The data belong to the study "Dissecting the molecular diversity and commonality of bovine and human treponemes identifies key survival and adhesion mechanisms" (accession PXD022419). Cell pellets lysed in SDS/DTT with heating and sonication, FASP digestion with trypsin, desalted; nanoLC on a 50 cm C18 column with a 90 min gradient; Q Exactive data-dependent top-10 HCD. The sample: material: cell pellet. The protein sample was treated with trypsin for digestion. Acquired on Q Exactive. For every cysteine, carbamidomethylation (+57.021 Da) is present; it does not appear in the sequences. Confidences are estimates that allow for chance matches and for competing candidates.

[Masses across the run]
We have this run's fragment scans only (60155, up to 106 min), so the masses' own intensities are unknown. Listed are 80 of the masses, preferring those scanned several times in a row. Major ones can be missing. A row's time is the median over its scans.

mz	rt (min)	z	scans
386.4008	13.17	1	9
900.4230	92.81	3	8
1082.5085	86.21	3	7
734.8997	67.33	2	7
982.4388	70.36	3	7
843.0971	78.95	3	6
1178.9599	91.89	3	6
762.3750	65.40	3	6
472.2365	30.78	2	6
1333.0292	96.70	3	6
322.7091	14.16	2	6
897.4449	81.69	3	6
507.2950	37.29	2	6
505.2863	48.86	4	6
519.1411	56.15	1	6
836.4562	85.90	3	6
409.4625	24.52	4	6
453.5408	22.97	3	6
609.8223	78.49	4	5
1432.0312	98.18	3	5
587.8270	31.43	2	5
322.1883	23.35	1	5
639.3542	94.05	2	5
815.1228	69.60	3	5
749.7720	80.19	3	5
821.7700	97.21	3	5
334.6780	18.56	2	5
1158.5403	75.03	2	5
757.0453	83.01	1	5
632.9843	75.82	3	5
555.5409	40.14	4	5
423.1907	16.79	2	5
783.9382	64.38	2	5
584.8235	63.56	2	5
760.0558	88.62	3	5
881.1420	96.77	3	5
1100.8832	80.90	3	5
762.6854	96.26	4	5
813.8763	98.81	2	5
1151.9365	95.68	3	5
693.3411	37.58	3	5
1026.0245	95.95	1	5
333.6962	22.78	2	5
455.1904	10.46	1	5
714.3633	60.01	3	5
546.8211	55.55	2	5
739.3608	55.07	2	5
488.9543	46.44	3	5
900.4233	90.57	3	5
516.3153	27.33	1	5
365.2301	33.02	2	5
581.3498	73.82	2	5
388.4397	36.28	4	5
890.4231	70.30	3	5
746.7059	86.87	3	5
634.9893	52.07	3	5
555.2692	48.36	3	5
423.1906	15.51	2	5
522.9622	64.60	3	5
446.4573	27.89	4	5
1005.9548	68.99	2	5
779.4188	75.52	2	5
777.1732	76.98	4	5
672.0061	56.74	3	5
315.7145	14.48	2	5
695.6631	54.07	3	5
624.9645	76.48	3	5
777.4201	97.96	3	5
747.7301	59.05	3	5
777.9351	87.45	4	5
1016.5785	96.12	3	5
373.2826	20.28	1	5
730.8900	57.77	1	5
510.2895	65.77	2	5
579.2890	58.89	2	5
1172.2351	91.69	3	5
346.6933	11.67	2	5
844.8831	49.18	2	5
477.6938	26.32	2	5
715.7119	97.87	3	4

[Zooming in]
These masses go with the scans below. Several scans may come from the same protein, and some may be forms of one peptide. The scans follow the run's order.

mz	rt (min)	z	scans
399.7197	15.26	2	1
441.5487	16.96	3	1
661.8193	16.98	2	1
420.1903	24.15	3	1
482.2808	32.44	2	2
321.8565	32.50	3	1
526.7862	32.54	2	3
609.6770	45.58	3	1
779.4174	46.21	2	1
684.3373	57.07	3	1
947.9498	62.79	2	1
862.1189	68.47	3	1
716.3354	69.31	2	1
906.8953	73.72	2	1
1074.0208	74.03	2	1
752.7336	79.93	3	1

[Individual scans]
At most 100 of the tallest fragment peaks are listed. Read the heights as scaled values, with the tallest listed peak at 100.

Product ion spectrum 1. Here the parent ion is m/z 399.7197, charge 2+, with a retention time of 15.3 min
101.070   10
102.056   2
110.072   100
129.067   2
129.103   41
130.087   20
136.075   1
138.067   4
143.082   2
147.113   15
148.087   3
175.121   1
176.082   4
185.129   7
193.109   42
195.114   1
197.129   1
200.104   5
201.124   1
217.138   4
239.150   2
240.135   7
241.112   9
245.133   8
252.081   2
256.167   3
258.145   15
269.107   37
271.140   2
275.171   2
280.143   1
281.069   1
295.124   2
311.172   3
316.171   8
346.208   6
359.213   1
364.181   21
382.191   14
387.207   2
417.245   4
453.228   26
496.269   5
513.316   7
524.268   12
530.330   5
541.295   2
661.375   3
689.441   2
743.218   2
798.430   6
Peaks accounted for:
- 101.070: imm. Q
- 110.072: imm. H
- 129.103: y1-H2O
- 130.087: y1-NH3
- 143.082: internal-AA
- 147.113: y1
- 185.129: internal-LA
- 200.104: internal-AQ
- 217.138: internal-ML-CO
- 241.112: a2
- 245.133: internal-ML
- 256.167: internal-LAA
- 258.145: y2-NH3
- 269.107: b2
- 271.140: internal-AAQ
- 275.171: y2
- 316.171: internal-MLA
- 346.208: y3
- 364.181: b3-H2O
- 382.191: b3
- 387.207: internal-MLAA
- 417.245: y4
- 453.228: b4
- 496.269: a5
- 524.268: b5
- 530.330: y5
- 661.375: y6
- 798.430: p
Assignment: HMLAAQK, probability 99%

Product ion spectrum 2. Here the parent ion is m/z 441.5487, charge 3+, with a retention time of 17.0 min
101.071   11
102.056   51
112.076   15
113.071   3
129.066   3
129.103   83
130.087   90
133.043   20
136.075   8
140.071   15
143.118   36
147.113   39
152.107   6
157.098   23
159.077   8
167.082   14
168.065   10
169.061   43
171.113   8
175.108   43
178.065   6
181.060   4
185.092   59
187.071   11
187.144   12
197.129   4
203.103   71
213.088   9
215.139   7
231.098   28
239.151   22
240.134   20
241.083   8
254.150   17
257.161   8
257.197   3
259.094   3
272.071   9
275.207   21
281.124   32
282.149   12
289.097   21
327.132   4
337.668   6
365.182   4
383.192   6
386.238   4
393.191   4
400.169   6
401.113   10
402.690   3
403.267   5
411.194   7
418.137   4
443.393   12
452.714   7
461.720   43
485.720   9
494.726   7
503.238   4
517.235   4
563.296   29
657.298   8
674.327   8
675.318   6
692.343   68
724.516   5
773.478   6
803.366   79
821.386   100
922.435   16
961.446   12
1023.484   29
Peaks accounted for:
- 101.071: imm. Q
- 102.056: a1
- 129.103: y1-H2O
- 130.087: y1-NH3
- 133.043: imm. C(cam)
- 143.118: internal-GL-CO
- 147.113: y1
- 159.077: a2
- 169.061: b2-H2O
- 171.113: internal-GL
- 175.108: internal-TT-CO
- 185.092: internal-TT-H2O
- 187.071: b2
- 187.144: internal-LT-CO
- 197.129: internal-LT-H2O
- 203.103: internal-TT
- 213.088: internal-TE-H2O
- 215.139: internal-LT
- 231.098: internal-TE
- 241.083: internal-EE-H2O
- 257.161: internal-QK
- 257.197: y2-H2O
- 259.094: internal-EE
- 275.207: y2
- 282.149: y4^2
- 289.097: internal-CQ
- 337.668: y5-H2O^2
- 383.192: b4-H2O
- 386.238: y3-NH3
- 403.267: y3
- 411.194: y6^2
- 418.137: internal-ECQ
- 452.714: y7-H2O^2
- 461.720: y7^2
- 503.238: y8-H2O^2
- 563.296: y4
- 674.327: y5-H2O
- 675.318: y5-NH3
- 692.343: y5
- 803.366: y6-H2O
- 821.386: y6
- 922.435: y7
- 1023.484: y8
Assignment: EGLTTEECQKK, probability 99%

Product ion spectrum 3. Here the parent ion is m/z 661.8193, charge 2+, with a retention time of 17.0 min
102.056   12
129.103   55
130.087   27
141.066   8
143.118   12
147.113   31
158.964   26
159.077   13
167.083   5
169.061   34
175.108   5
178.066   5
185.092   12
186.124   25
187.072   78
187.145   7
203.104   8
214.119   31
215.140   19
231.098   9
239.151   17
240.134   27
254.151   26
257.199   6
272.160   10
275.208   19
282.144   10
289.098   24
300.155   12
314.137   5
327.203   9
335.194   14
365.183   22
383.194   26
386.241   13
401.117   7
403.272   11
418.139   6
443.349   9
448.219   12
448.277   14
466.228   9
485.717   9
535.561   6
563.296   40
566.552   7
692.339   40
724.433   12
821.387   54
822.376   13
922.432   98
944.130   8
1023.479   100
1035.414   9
Same neutral mass as scan 2, at another charge and at about the same time. Shared peaks include that scan's y1, y2, y3, y4, y5, y6, y7 and y8.
Peaks accounted for:
- 102.056: a1
- 129.103: y1-H2O
- 130.087: y1-NH3
- 147.113: y1
- 159.077: a2
- 169.061: b2-H2O
- 175.108: internal-TT-CO
- 185.092: internal-TT-H2O
- 187.072: b2
- 187.145: internal-LT-CO
- 203.104: internal-TT
- 215.140: internal-LT
- 231.098: internal-TE
- 257.199: y2-H2O
- 272.160: a3
- 275.208: y2
- 282.144: b3-H2O
- 289.098: internal-CQ
- 300.155: b3
- 383.194: b4-H2O
- 386.241: y3-NH3
- 403.272: y3
- 418.139: internal-ECQ
- 563.296: y4
- 692.339: y5
- 821.387: y6
- 922.432: y7
- 1023.479: y8
Assignment: EGLTTEECQKK, probability 99%

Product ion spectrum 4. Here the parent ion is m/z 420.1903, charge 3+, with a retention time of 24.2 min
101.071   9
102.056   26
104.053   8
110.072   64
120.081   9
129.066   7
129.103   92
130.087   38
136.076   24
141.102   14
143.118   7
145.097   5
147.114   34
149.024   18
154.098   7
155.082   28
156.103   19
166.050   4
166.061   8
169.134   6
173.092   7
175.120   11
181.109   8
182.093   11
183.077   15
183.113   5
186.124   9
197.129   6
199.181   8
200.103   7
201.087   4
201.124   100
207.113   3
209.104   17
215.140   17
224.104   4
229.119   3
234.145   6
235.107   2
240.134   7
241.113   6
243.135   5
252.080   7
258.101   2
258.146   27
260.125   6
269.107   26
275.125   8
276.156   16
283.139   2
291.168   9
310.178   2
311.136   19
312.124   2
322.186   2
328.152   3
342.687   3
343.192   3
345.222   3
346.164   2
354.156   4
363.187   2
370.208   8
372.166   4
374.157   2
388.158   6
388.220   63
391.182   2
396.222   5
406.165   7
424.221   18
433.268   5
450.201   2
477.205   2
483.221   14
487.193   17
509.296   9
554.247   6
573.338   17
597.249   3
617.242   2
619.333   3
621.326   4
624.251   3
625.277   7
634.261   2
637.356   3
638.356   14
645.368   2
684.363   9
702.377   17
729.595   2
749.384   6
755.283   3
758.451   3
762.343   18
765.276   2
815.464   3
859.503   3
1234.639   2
Peaks accounted for:
- 102.056: imm. E
- 104.053: imm. M
- 110.072: imm. H
- 129.103: y1-H2O
- 130.087: y1-NH3
- 136.076: imm. Y
- 147.114: y1
- 201.124: a2
- 229.119: b2
- 258.146: y2-H2O
- 276.156: y2
- 346.164: internal-HHA
- 372.166: internal-HAY
- 374.157: y3-NH3
- 391.182: y3
- 406.165: internal-MHH
- 450.201: y7^2
- 477.205: internal-MHHA
- 487.193: internal-HAYD
- 554.247: y4
- 625.277: y5
- 762.343: y6
Assignment: DIMHHAYDEK, probability 99%
Apparently also in the isolation window: QAELLEGKPGSK [z=3] - b2 200.103, y2 234.145, y3 291.168, y4 388.220, y6 573.338, y7 702.377, y8 815.464

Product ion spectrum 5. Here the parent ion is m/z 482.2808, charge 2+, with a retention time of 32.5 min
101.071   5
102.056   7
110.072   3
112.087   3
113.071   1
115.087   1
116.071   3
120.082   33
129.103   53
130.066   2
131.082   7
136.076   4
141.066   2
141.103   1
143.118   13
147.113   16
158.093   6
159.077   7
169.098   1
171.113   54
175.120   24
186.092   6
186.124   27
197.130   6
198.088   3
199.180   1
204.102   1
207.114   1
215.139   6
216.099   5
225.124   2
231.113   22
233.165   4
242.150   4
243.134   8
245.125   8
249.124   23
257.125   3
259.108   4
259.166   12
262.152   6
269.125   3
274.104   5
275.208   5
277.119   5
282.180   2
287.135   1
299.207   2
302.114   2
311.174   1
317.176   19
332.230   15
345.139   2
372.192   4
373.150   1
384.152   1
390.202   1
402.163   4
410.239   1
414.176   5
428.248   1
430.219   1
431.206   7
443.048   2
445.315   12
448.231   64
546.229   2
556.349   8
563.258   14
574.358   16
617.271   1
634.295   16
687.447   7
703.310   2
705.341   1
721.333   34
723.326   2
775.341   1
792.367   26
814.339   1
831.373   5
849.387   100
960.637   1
Peaks accounted for:
- 102.056: a1
- 120.082: imm. F
- 129.103: y1-H2O
- 147.113: y1
- 249.124: a2
- 259.108: b2-H2O
- 275.208: y2
- 277.119: b2
- 332.230: y3
- 372.192: b3-H2O
- 390.202: b3
- 445.315: y4
- 556.349: y5-H2O
- 574.358: y5
- 687.447: y6
Assignment: EFIEIGKK, probability 99%
Apparently also in the isolation window: IGASADWSR [z=2] - b2 171.113, y1 175.120, b3 242.150, y2 262.152, y3 448.231, y4 563.258, y5 634.295, y6 721.333, y7 792.367, y8 849.387

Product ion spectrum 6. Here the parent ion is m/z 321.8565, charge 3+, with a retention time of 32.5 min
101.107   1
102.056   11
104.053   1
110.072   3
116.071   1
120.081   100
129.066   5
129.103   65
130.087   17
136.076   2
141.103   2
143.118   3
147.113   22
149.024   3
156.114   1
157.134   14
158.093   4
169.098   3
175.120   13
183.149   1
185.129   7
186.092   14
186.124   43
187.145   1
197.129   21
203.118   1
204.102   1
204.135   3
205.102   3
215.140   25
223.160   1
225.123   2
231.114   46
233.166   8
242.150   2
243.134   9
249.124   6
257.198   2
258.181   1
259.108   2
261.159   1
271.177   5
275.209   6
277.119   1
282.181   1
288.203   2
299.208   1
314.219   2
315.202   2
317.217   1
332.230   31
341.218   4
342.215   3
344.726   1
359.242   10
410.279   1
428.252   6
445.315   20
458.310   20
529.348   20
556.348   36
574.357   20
The same neutral mass as scan 5, at another charge and at about the same time. Shared peaks include scan 5's b2, y1, y2, y3, y4 and y5.
Peaks accounted for:
- 101.107: imm. K
- 102.056: a1
- 120.081: imm. F
- 129.103: y1-H2O
- 130.087: y1-NH3
- 147.113: y1
- 186.124: internal-GK
- 215.140: internal-IE-CO
- 223.160: y4^2
- 225.123: internal-IE-H2O
- 233.166: internal-FI-CO
- 243.134: internal-IE
- 249.124: a2
- 257.198: y2-H2O
- 258.181: y2-NH3
- 259.108: b2-H2O
- 261.159: internal-FI
- 275.209: y2
- 277.119: b2
- 299.208: internal-IGK
- 314.219: y3-H2O
- 315.202: y3-NH3
- 332.230: y3
- 428.252: internal-EIGK
- 445.315: y4
- 556.348: y5-H2O
- 574.357: y5
Assignment: EFIEIGKK, probability 99%

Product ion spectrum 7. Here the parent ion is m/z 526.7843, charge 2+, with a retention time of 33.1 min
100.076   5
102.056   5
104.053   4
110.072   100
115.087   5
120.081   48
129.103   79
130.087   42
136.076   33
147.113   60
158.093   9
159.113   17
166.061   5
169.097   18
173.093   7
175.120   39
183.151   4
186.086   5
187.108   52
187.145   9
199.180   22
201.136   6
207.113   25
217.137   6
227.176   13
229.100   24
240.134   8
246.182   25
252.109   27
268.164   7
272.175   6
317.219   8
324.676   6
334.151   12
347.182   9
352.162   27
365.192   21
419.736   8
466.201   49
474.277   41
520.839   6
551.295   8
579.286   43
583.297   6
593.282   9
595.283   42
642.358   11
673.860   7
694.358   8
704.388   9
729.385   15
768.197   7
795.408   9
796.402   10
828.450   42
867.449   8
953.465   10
Peaks accounted for:
- 104.053: imm. M
- 110.072: imm. H
- 129.103: y1-H2O
- 130.087: y1-NH3
- 147.113: y1
- 187.108: a2
- 229.100: internal-PM
- 246.182: y2
- 252.109: internal-HN
- 334.151: b3-H2O
- 352.162: b3
- 365.192: internal-HNI
- 419.736: y7^2
- 466.201: b4
- 474.277: y4
- 551.295: a5
- 579.286: b5
Assignment: DVHNIPMVK, probability 99%

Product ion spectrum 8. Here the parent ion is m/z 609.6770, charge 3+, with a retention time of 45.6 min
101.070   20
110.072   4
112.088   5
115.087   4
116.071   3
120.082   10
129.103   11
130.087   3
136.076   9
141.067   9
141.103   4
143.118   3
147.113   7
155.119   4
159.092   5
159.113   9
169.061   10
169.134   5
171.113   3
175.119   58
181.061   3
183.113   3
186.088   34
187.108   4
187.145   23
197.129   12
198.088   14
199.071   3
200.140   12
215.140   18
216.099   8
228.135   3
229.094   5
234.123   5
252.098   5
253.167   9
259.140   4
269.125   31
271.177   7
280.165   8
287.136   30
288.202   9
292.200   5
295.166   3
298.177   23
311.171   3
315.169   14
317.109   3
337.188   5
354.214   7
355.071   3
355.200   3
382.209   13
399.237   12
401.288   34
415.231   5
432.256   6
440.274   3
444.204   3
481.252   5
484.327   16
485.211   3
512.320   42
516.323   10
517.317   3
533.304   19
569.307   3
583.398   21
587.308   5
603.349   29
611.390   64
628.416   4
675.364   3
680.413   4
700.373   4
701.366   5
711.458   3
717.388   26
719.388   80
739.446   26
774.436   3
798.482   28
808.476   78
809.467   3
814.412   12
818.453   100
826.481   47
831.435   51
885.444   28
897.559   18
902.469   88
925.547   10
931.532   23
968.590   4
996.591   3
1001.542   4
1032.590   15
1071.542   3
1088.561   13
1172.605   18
Peaks accounted for:
- 101.070: imm. Q
- 112.088: imm. R-NH3
- 143.118: internal-VA-CO
- 159.113: internal-SV-CO
- 171.113: internal-VA
- 175.119: y1
- 187.108: internal-SV
- 198.088: internal-QS-H2O
- 200.140: internal-VQ-CO
- 216.099: internal-QS
- 228.135: internal-VQ
- 229.094: internal-NN
- 253.167: b2-NH3
- 271.177: y2-NH3
- 288.202: y2
- 315.169: internal-VQS
- 317.109: internal-NSD
- 382.209: b3-NH3
- 399.237: b3
- 401.288: y3
- 484.327: a4
- 512.320: b4
- 516.323: y4
- 583.398: a5
- 603.349: y5
- 611.390: b5
- 700.373: y6-NH3
- 711.458: a6
- 717.388: y6
- 739.446: b6
- 798.482: a7
- 808.476: b7-H2O
- 809.467: b7-NH3
- 814.412: y7-NH3
- 818.453: b15-NH3^2
- 826.481: b7
- 831.435: y7
- 885.444: y8-NH3
- 897.559: a8
- 902.469: y8
- 925.547: b8
- 968.590: a9
- 996.591: b9
- 1001.542: y9
- 1071.542: y10-NH3
- 1088.561: y10
Assignment: IRELVQSVANNSDIIR, probability 99%
Apparently also in the isolation window: ANTIVWTTGVR [z=2] - b2 186.088, b3 287.136, y4 432.256, y5 533.304, y6 719.388, y9 1032.590

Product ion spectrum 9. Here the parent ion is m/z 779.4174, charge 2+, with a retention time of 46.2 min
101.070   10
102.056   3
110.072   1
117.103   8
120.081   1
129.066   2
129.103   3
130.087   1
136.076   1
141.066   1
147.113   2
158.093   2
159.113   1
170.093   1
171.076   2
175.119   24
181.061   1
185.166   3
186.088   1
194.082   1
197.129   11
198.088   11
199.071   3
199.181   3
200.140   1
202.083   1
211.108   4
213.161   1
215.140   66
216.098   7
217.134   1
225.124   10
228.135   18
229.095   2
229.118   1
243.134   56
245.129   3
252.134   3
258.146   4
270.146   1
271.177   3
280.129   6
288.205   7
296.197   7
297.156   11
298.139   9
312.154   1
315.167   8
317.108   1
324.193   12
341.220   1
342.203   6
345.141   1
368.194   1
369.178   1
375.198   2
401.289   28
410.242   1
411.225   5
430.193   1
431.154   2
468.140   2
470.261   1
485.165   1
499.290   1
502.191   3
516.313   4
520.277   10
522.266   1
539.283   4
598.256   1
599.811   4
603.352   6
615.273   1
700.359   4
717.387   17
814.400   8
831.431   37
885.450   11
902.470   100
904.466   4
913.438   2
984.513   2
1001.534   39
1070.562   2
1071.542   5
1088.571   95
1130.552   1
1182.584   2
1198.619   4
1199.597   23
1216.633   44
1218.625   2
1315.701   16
Relative to scan 8, this peptide measures about 269.19 Da lighter. Shared peaks include that scan's y3, y4, y5, y6, y7, y8, y9 and y10. Moved by the same mass: that scan's b4 to 243.134 (b2 here), b5 to 342.203 (b3 here), b6 to 470.261 (b4 here).
Peaks accounted for:
- 101.070: imm. Q
- 102.056: a1
- 158.093: y1-NH3
- 175.119: y1
- 185.166: internal-LV-CO
- 186.088: internal-AN
- 198.088: internal-QS-H2O
- 200.140: internal-VQ-CO
- 202.083: internal-NS
- 213.161: internal-LV
- 215.140: a2
- 216.098: internal-QS
- 225.124: b2-H2O
- 228.135: internal-VQ
- 229.095: internal-NN
- 229.118: internal-DI
- 243.134: b2
- 258.146: internal-SVA
- 271.177: y2-NH3
- 288.205: y2
- 297.156: internal-VQS-H2O
- 315.167: internal-VQS
- 317.108: internal-NSD
- 324.193: b3-H2O
- 341.220: internal-LVQ
- 342.203: b3
- 401.289: y3
- 430.193: internal-NSDI
- 431.154: internal-NNSD
- 470.261: b4
- 499.290: y4-NH3
- 516.313: y4
- 539.283: b5-H2O
- 599.811: y11-H2O^2
- 603.352: y5
- 700.359: y6-NH3
- 717.387: y6
- 814.400: y7-NH3
- 831.431: y7
- 885.450: y8-NH3
- 902.470: y8
- 984.513: y9-NH3
- 1001.534: y9
- 1070.562: y10-H2O
- 1071.542: y10-NH3
- 1088.571: y10
- 1198.619: y11-H2O
- 1199.597: y11-NH3
- 1216.633: y11
- 1315.701: y12
Assignment: ELVQSVANNSDIIR, probability 99%

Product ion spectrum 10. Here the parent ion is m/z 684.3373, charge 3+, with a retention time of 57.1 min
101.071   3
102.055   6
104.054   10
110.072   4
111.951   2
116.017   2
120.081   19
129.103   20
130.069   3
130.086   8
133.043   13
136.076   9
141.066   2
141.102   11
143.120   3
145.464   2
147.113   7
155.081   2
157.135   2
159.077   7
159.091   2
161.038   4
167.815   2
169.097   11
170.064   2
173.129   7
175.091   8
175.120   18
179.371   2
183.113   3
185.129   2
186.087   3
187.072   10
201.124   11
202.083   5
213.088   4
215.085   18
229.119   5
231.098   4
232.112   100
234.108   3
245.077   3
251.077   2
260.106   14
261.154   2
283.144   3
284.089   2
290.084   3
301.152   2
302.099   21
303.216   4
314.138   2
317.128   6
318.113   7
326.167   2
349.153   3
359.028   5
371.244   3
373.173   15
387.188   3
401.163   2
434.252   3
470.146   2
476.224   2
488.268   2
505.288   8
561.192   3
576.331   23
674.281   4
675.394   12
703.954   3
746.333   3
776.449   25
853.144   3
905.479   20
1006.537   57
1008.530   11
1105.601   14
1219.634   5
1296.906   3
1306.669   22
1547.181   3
Peaks accounted for:
- 102.055: imm. E
- 104.054: imm. M
- 133.043: a1
- 141.066: internal-AS-H2O
- 157.135: internal-LA-CO
- 159.077: internal-AS
- 173.129: internal-VT-CO
- 175.120: y1
- 183.113: internal-VT-H2O
- 185.129: internal-LA
- 187.072: internal-GE
- 201.124: internal-VT
- 202.083: internal-SN
- 213.088: internal-TE-H2O
- 229.119: internal-DL
- 231.098: internal-TE
- 232.112: a2
- 245.077: internal-ED
- 260.106: b2
- 284.089: internal-GED-H2O
- 301.152: internal-SNV
- 302.099: internal-GED
- 303.216: y2
- 317.128: b3
- 387.188: internal-DLAS
- 434.252: y3
- 488.268: y4-NH3
- 505.288: y4
- 561.192: b5
- 576.331: y5
- 674.281: b6
- 675.394: y6
- 776.449: y7
- 905.479: y8
- 1006.537: y9
- 1105.601: y10
- 1219.634: y11
- 1306.669: y12
Assignment: CVGEDLASNVTETVAAMKR, probability 99%

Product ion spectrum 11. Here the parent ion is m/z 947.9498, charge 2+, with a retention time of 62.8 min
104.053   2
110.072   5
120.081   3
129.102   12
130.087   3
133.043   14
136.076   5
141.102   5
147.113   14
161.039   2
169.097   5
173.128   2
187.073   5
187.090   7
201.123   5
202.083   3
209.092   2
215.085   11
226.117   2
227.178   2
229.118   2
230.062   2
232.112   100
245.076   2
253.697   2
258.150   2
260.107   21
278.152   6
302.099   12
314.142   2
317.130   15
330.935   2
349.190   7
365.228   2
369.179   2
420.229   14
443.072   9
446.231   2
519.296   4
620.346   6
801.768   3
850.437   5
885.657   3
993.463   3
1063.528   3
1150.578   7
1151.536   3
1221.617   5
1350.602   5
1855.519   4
Relative to scan 10, the neutral mass is about 156.11 Da lighter. The peaks in common include that scan's b2 and b3. Moved by the same mass: that scan's y2 to 147.113 (y1 here), y3 to 278.152 (y2 here), y4 to 349.190 (y3 here), y5 to 420.229 (y4 here), y6 to 519.296 (y5 here).
Peaks accounted for:
- 104.053: imm. M
- 129.102: y1-H2O
- 130.087: y1-NH3
- 133.043: a1
- 147.113: y1
- 173.128: internal-VT-CO
- 187.073: internal-GE
- 201.123: internal-VT
- 202.083: internal-SN
- 229.118: internal-DL
- 232.112: a2
- 245.076: internal-ED
- 260.107: b2
- 278.152: y2
- 302.099: internal-GED
- 317.130: b3
- 349.190: y3
- 420.229: y4
- 519.296: y5
- 620.346: y6
- 850.437: y8
- 1150.578: y11
- 1221.617: y12
Assignment: CVGEDLASNVTETVAAMK, probability 99%

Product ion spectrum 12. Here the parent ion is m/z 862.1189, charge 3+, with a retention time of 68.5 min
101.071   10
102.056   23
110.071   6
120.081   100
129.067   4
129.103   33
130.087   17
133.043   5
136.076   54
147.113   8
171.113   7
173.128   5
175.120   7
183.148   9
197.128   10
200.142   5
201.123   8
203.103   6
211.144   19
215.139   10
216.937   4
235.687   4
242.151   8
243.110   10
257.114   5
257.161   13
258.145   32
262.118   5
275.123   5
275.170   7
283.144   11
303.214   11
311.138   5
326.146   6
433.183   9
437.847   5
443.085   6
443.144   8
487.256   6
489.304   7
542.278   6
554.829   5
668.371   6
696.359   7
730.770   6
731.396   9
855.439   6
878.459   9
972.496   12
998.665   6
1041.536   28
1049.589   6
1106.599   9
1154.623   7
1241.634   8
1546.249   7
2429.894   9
Peaks accounted for:
- 101.071: imm. Q
- 102.056: imm. E
- 120.081: imm. F
- 129.103: y1-H2O
- 130.087: y1-NH3
- 136.076: imm. Y
- 147.113: y1
- 173.128: internal-LS-CO
- 183.148: a2
- 197.128: internal-PV
- 201.123: internal-LS
- 211.144: b2
- 215.139: internal-TI
- 242.151: internal-IQ
- 243.110: internal-NQ
- 257.161: y2-H2O
- 258.145: y2-NH3
- 262.118: internal-FN
- 275.170: y2
- 283.144: internal-YF-CO
- 311.138: internal-YF
- 489.304: y4
- 542.278: b10-H2O^2
- 731.396: y6
- 1041.536: y8
- 1154.623: y9
Assignment: LPVKGNDEFTELSIYFNQTIQK, probability 90%

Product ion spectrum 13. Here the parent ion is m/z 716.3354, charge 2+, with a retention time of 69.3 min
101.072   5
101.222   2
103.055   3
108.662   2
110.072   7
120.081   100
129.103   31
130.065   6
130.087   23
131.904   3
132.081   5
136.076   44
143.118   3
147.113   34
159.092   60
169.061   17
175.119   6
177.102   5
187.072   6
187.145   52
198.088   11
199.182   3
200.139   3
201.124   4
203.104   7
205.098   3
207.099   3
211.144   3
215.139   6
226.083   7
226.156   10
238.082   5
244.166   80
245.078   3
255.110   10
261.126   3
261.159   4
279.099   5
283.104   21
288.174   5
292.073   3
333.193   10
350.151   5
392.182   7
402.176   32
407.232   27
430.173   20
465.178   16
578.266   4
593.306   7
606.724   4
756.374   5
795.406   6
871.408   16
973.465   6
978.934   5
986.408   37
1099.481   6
Peaks accounted for:
- 120.081: imm. F
- 129.103: y1-H2O
- 130.087: y1-NH3
- 136.076: imm. Y
- 147.113: y1
- 159.092: imm. W
- 169.061: b2-H2O
- 177.102: internal-GF-CO
- 187.072: b2
- 205.098: internal-GF
- 226.083: b3-H2O
- 226.156: y2-H2O
- 244.166: y2
- 261.126: internal-YP
- 261.159: internal-FL
- 279.099: internal-DY
- 283.104: b4-H2O
- 350.151: internal-YW
- 392.182: internal-LDY
- 407.232: y3
- 430.173: b5-H2O
- 465.178: internal-DYW
- 578.266: internal-LDYW
- 593.306: y4
- 756.374: y5
- 871.408: y6
Assignment: EGGGFLDYWYPK, probability 99%

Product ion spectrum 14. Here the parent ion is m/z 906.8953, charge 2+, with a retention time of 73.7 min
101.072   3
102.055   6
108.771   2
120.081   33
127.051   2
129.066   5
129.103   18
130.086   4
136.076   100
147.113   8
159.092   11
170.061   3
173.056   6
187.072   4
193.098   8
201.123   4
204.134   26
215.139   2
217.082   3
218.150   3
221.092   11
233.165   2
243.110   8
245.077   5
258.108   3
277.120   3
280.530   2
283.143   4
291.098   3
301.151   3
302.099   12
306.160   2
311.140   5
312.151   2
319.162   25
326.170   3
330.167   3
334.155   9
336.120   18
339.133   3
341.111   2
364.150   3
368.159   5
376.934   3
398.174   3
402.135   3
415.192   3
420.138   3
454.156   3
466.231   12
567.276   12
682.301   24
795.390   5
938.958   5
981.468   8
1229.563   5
Peaks accounted for:
- 102.055: imm. E
- 120.081: imm. F
- 129.103: y1-H2O
- 130.086: y1-NH3
- 136.076: imm. Y
- 147.113: y1
- 159.092: imm. W
- 173.056: internal-GD
- 187.072: internal-EG
- 193.098: a2
- 204.134: y2
- 217.082: internal-DT
- 221.092: b2
- 245.077: internal-DE
- 283.143: internal-YF-CO
- 301.151: y3-H2O
- 302.099: internal-GDE
- 306.160: internal-FW-CO
- 311.140: internal-YF
- 319.162: y3
- 330.167: internal-IDT
- 334.155: internal-FW
- 336.120: b3
- 364.150: internal-DTF
- 368.159: internal-GYF
- 466.231: y4
- 567.276: y5
- 682.301: y6
- 795.390: y7
- 981.468: y8
Assignment: YGDEGYFWIDTFDGK, probability 99%

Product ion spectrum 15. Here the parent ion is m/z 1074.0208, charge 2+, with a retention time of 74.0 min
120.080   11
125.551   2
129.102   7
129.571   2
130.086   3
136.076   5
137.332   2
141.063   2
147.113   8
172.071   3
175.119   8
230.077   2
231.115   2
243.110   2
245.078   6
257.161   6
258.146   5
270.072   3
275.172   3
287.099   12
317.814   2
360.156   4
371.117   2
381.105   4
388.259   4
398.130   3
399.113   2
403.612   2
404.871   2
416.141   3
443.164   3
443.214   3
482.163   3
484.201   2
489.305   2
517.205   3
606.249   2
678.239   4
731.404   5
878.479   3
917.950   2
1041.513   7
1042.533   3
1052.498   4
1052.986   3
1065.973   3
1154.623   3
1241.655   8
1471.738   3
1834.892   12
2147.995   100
Relative to scan 12, the neutral mass is about 437.31 Da lighter. Recurring here: scan 12's y1, y2, y4, y6 and y9.
Peaks accounted for:
- 120.080: imm. F
- 129.102: y1-H2O
- 130.086: y1-NH3
- 136.076: imm. Y
- 147.113: y1
- 172.071: b2
- 257.161: y2-H2O
- 258.146: y2-NH3
- 270.072: b3-NH3
- 275.172: y2
- 287.099: b3
- 388.259: y3
- 398.130: b4-H2O
- 399.113: b4-NH3
- 416.141: b4
- 489.305: y4
- 731.404: y6
- 878.479: y7
- 1154.623: y9
- 1241.655: y10
Assignment: GNDEFTELSIYFNQTIQK, probability 99%

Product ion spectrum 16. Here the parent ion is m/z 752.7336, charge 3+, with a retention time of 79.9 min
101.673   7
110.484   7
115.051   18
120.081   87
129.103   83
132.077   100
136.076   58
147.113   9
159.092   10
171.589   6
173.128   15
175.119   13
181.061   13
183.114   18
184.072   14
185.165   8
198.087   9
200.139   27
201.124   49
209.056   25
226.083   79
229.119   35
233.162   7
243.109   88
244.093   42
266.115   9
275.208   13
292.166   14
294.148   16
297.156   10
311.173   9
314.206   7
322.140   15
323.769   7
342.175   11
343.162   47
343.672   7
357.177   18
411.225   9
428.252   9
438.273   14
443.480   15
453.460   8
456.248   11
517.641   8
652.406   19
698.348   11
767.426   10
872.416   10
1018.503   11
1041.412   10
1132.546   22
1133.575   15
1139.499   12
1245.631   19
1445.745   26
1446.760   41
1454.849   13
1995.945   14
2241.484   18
Peaks accounted for:
- 129.103: y1-H2O
- 136.076: imm. Y
- 147.113: y1
- 226.083: b2-NH3
- 243.109: b2
- 275.208: y2
- 314.206: internal-IIS
- 342.175: b3
- 343.162: internal-VEN
- 357.177: internal-QVE
- 428.252: internal-NIIS
- 438.273: y3
- 456.248: internal-VENI
- 652.406: y5
- 698.348: b6
- 767.426: y6
- 1132.546: y9
- 1245.631: y10
- 1445.745: y12
- 1446.760: y12 iso1
Assignment: NQVENIISLIDSYDTLYKK, probability 99%

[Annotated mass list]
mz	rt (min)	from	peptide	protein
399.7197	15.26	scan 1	HMLAAQK	HAMP domain protein (A0A0B7GU88)
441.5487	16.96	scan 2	EGLTTEECQKK	HAMP domain protein (A0A0B7GU88)
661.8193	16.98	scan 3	EGLTTEECQKK	HAMP domain protein (A0A0B7GU88)
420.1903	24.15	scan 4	DIMHHAYDEK	HAMP domain protein (A0A0B7GU88)
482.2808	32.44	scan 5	EFIEIGKK	HAMP domain protein (A0A0B7GU88)
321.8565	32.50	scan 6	EFIEIGKK	HAMP domain protein (A0A0B7GU88)
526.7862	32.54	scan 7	DVHNIPMVK	a variant or close relative of HAMP domain protein (A0A0B7GU88)
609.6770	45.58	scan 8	IRELVQSVANNSDIIR	HAMP domain protein (A0A0B7GU88)
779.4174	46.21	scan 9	ELVQSVANNSDIIR	HAMP domain protein (A0A0B7GU88)
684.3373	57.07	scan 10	CVGEDLASNVTETVAAMKR	HAMP domain protein (A0A0B7GU88)
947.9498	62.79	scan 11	CVGEDLASNVTETVAAMK	HAMP domain protein (A0A0B7GU88)
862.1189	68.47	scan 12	LPVKGNDEFTELSIYFNQTIQK	HAMP domain protein (A0A0B7GU88)
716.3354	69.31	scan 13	EGGGFLDYWYPK	HAMP domain protein (A0A0B7GU88)
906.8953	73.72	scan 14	YGDEGYFWIDTFDGK	HAMP domain protein (A0A0B7GU88)
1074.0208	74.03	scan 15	GNDEFTELSIYFNQTIQK	HAMP domain protein (A0A0B7GU88)
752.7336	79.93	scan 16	NQVENIISLIDSYDTLYKK	HAMP domain protein (A0A0B7GU88)

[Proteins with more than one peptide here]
- Scans 1, 2, 3, 4, 5, 6, 7, 8, 9, 10, 11, 12, 13, 14, 15 and 16: 14 peptides of HAMP domain protein (TPHV1_140040, A0A0B7GU88, Treponema phagedenis) or of its close relatives.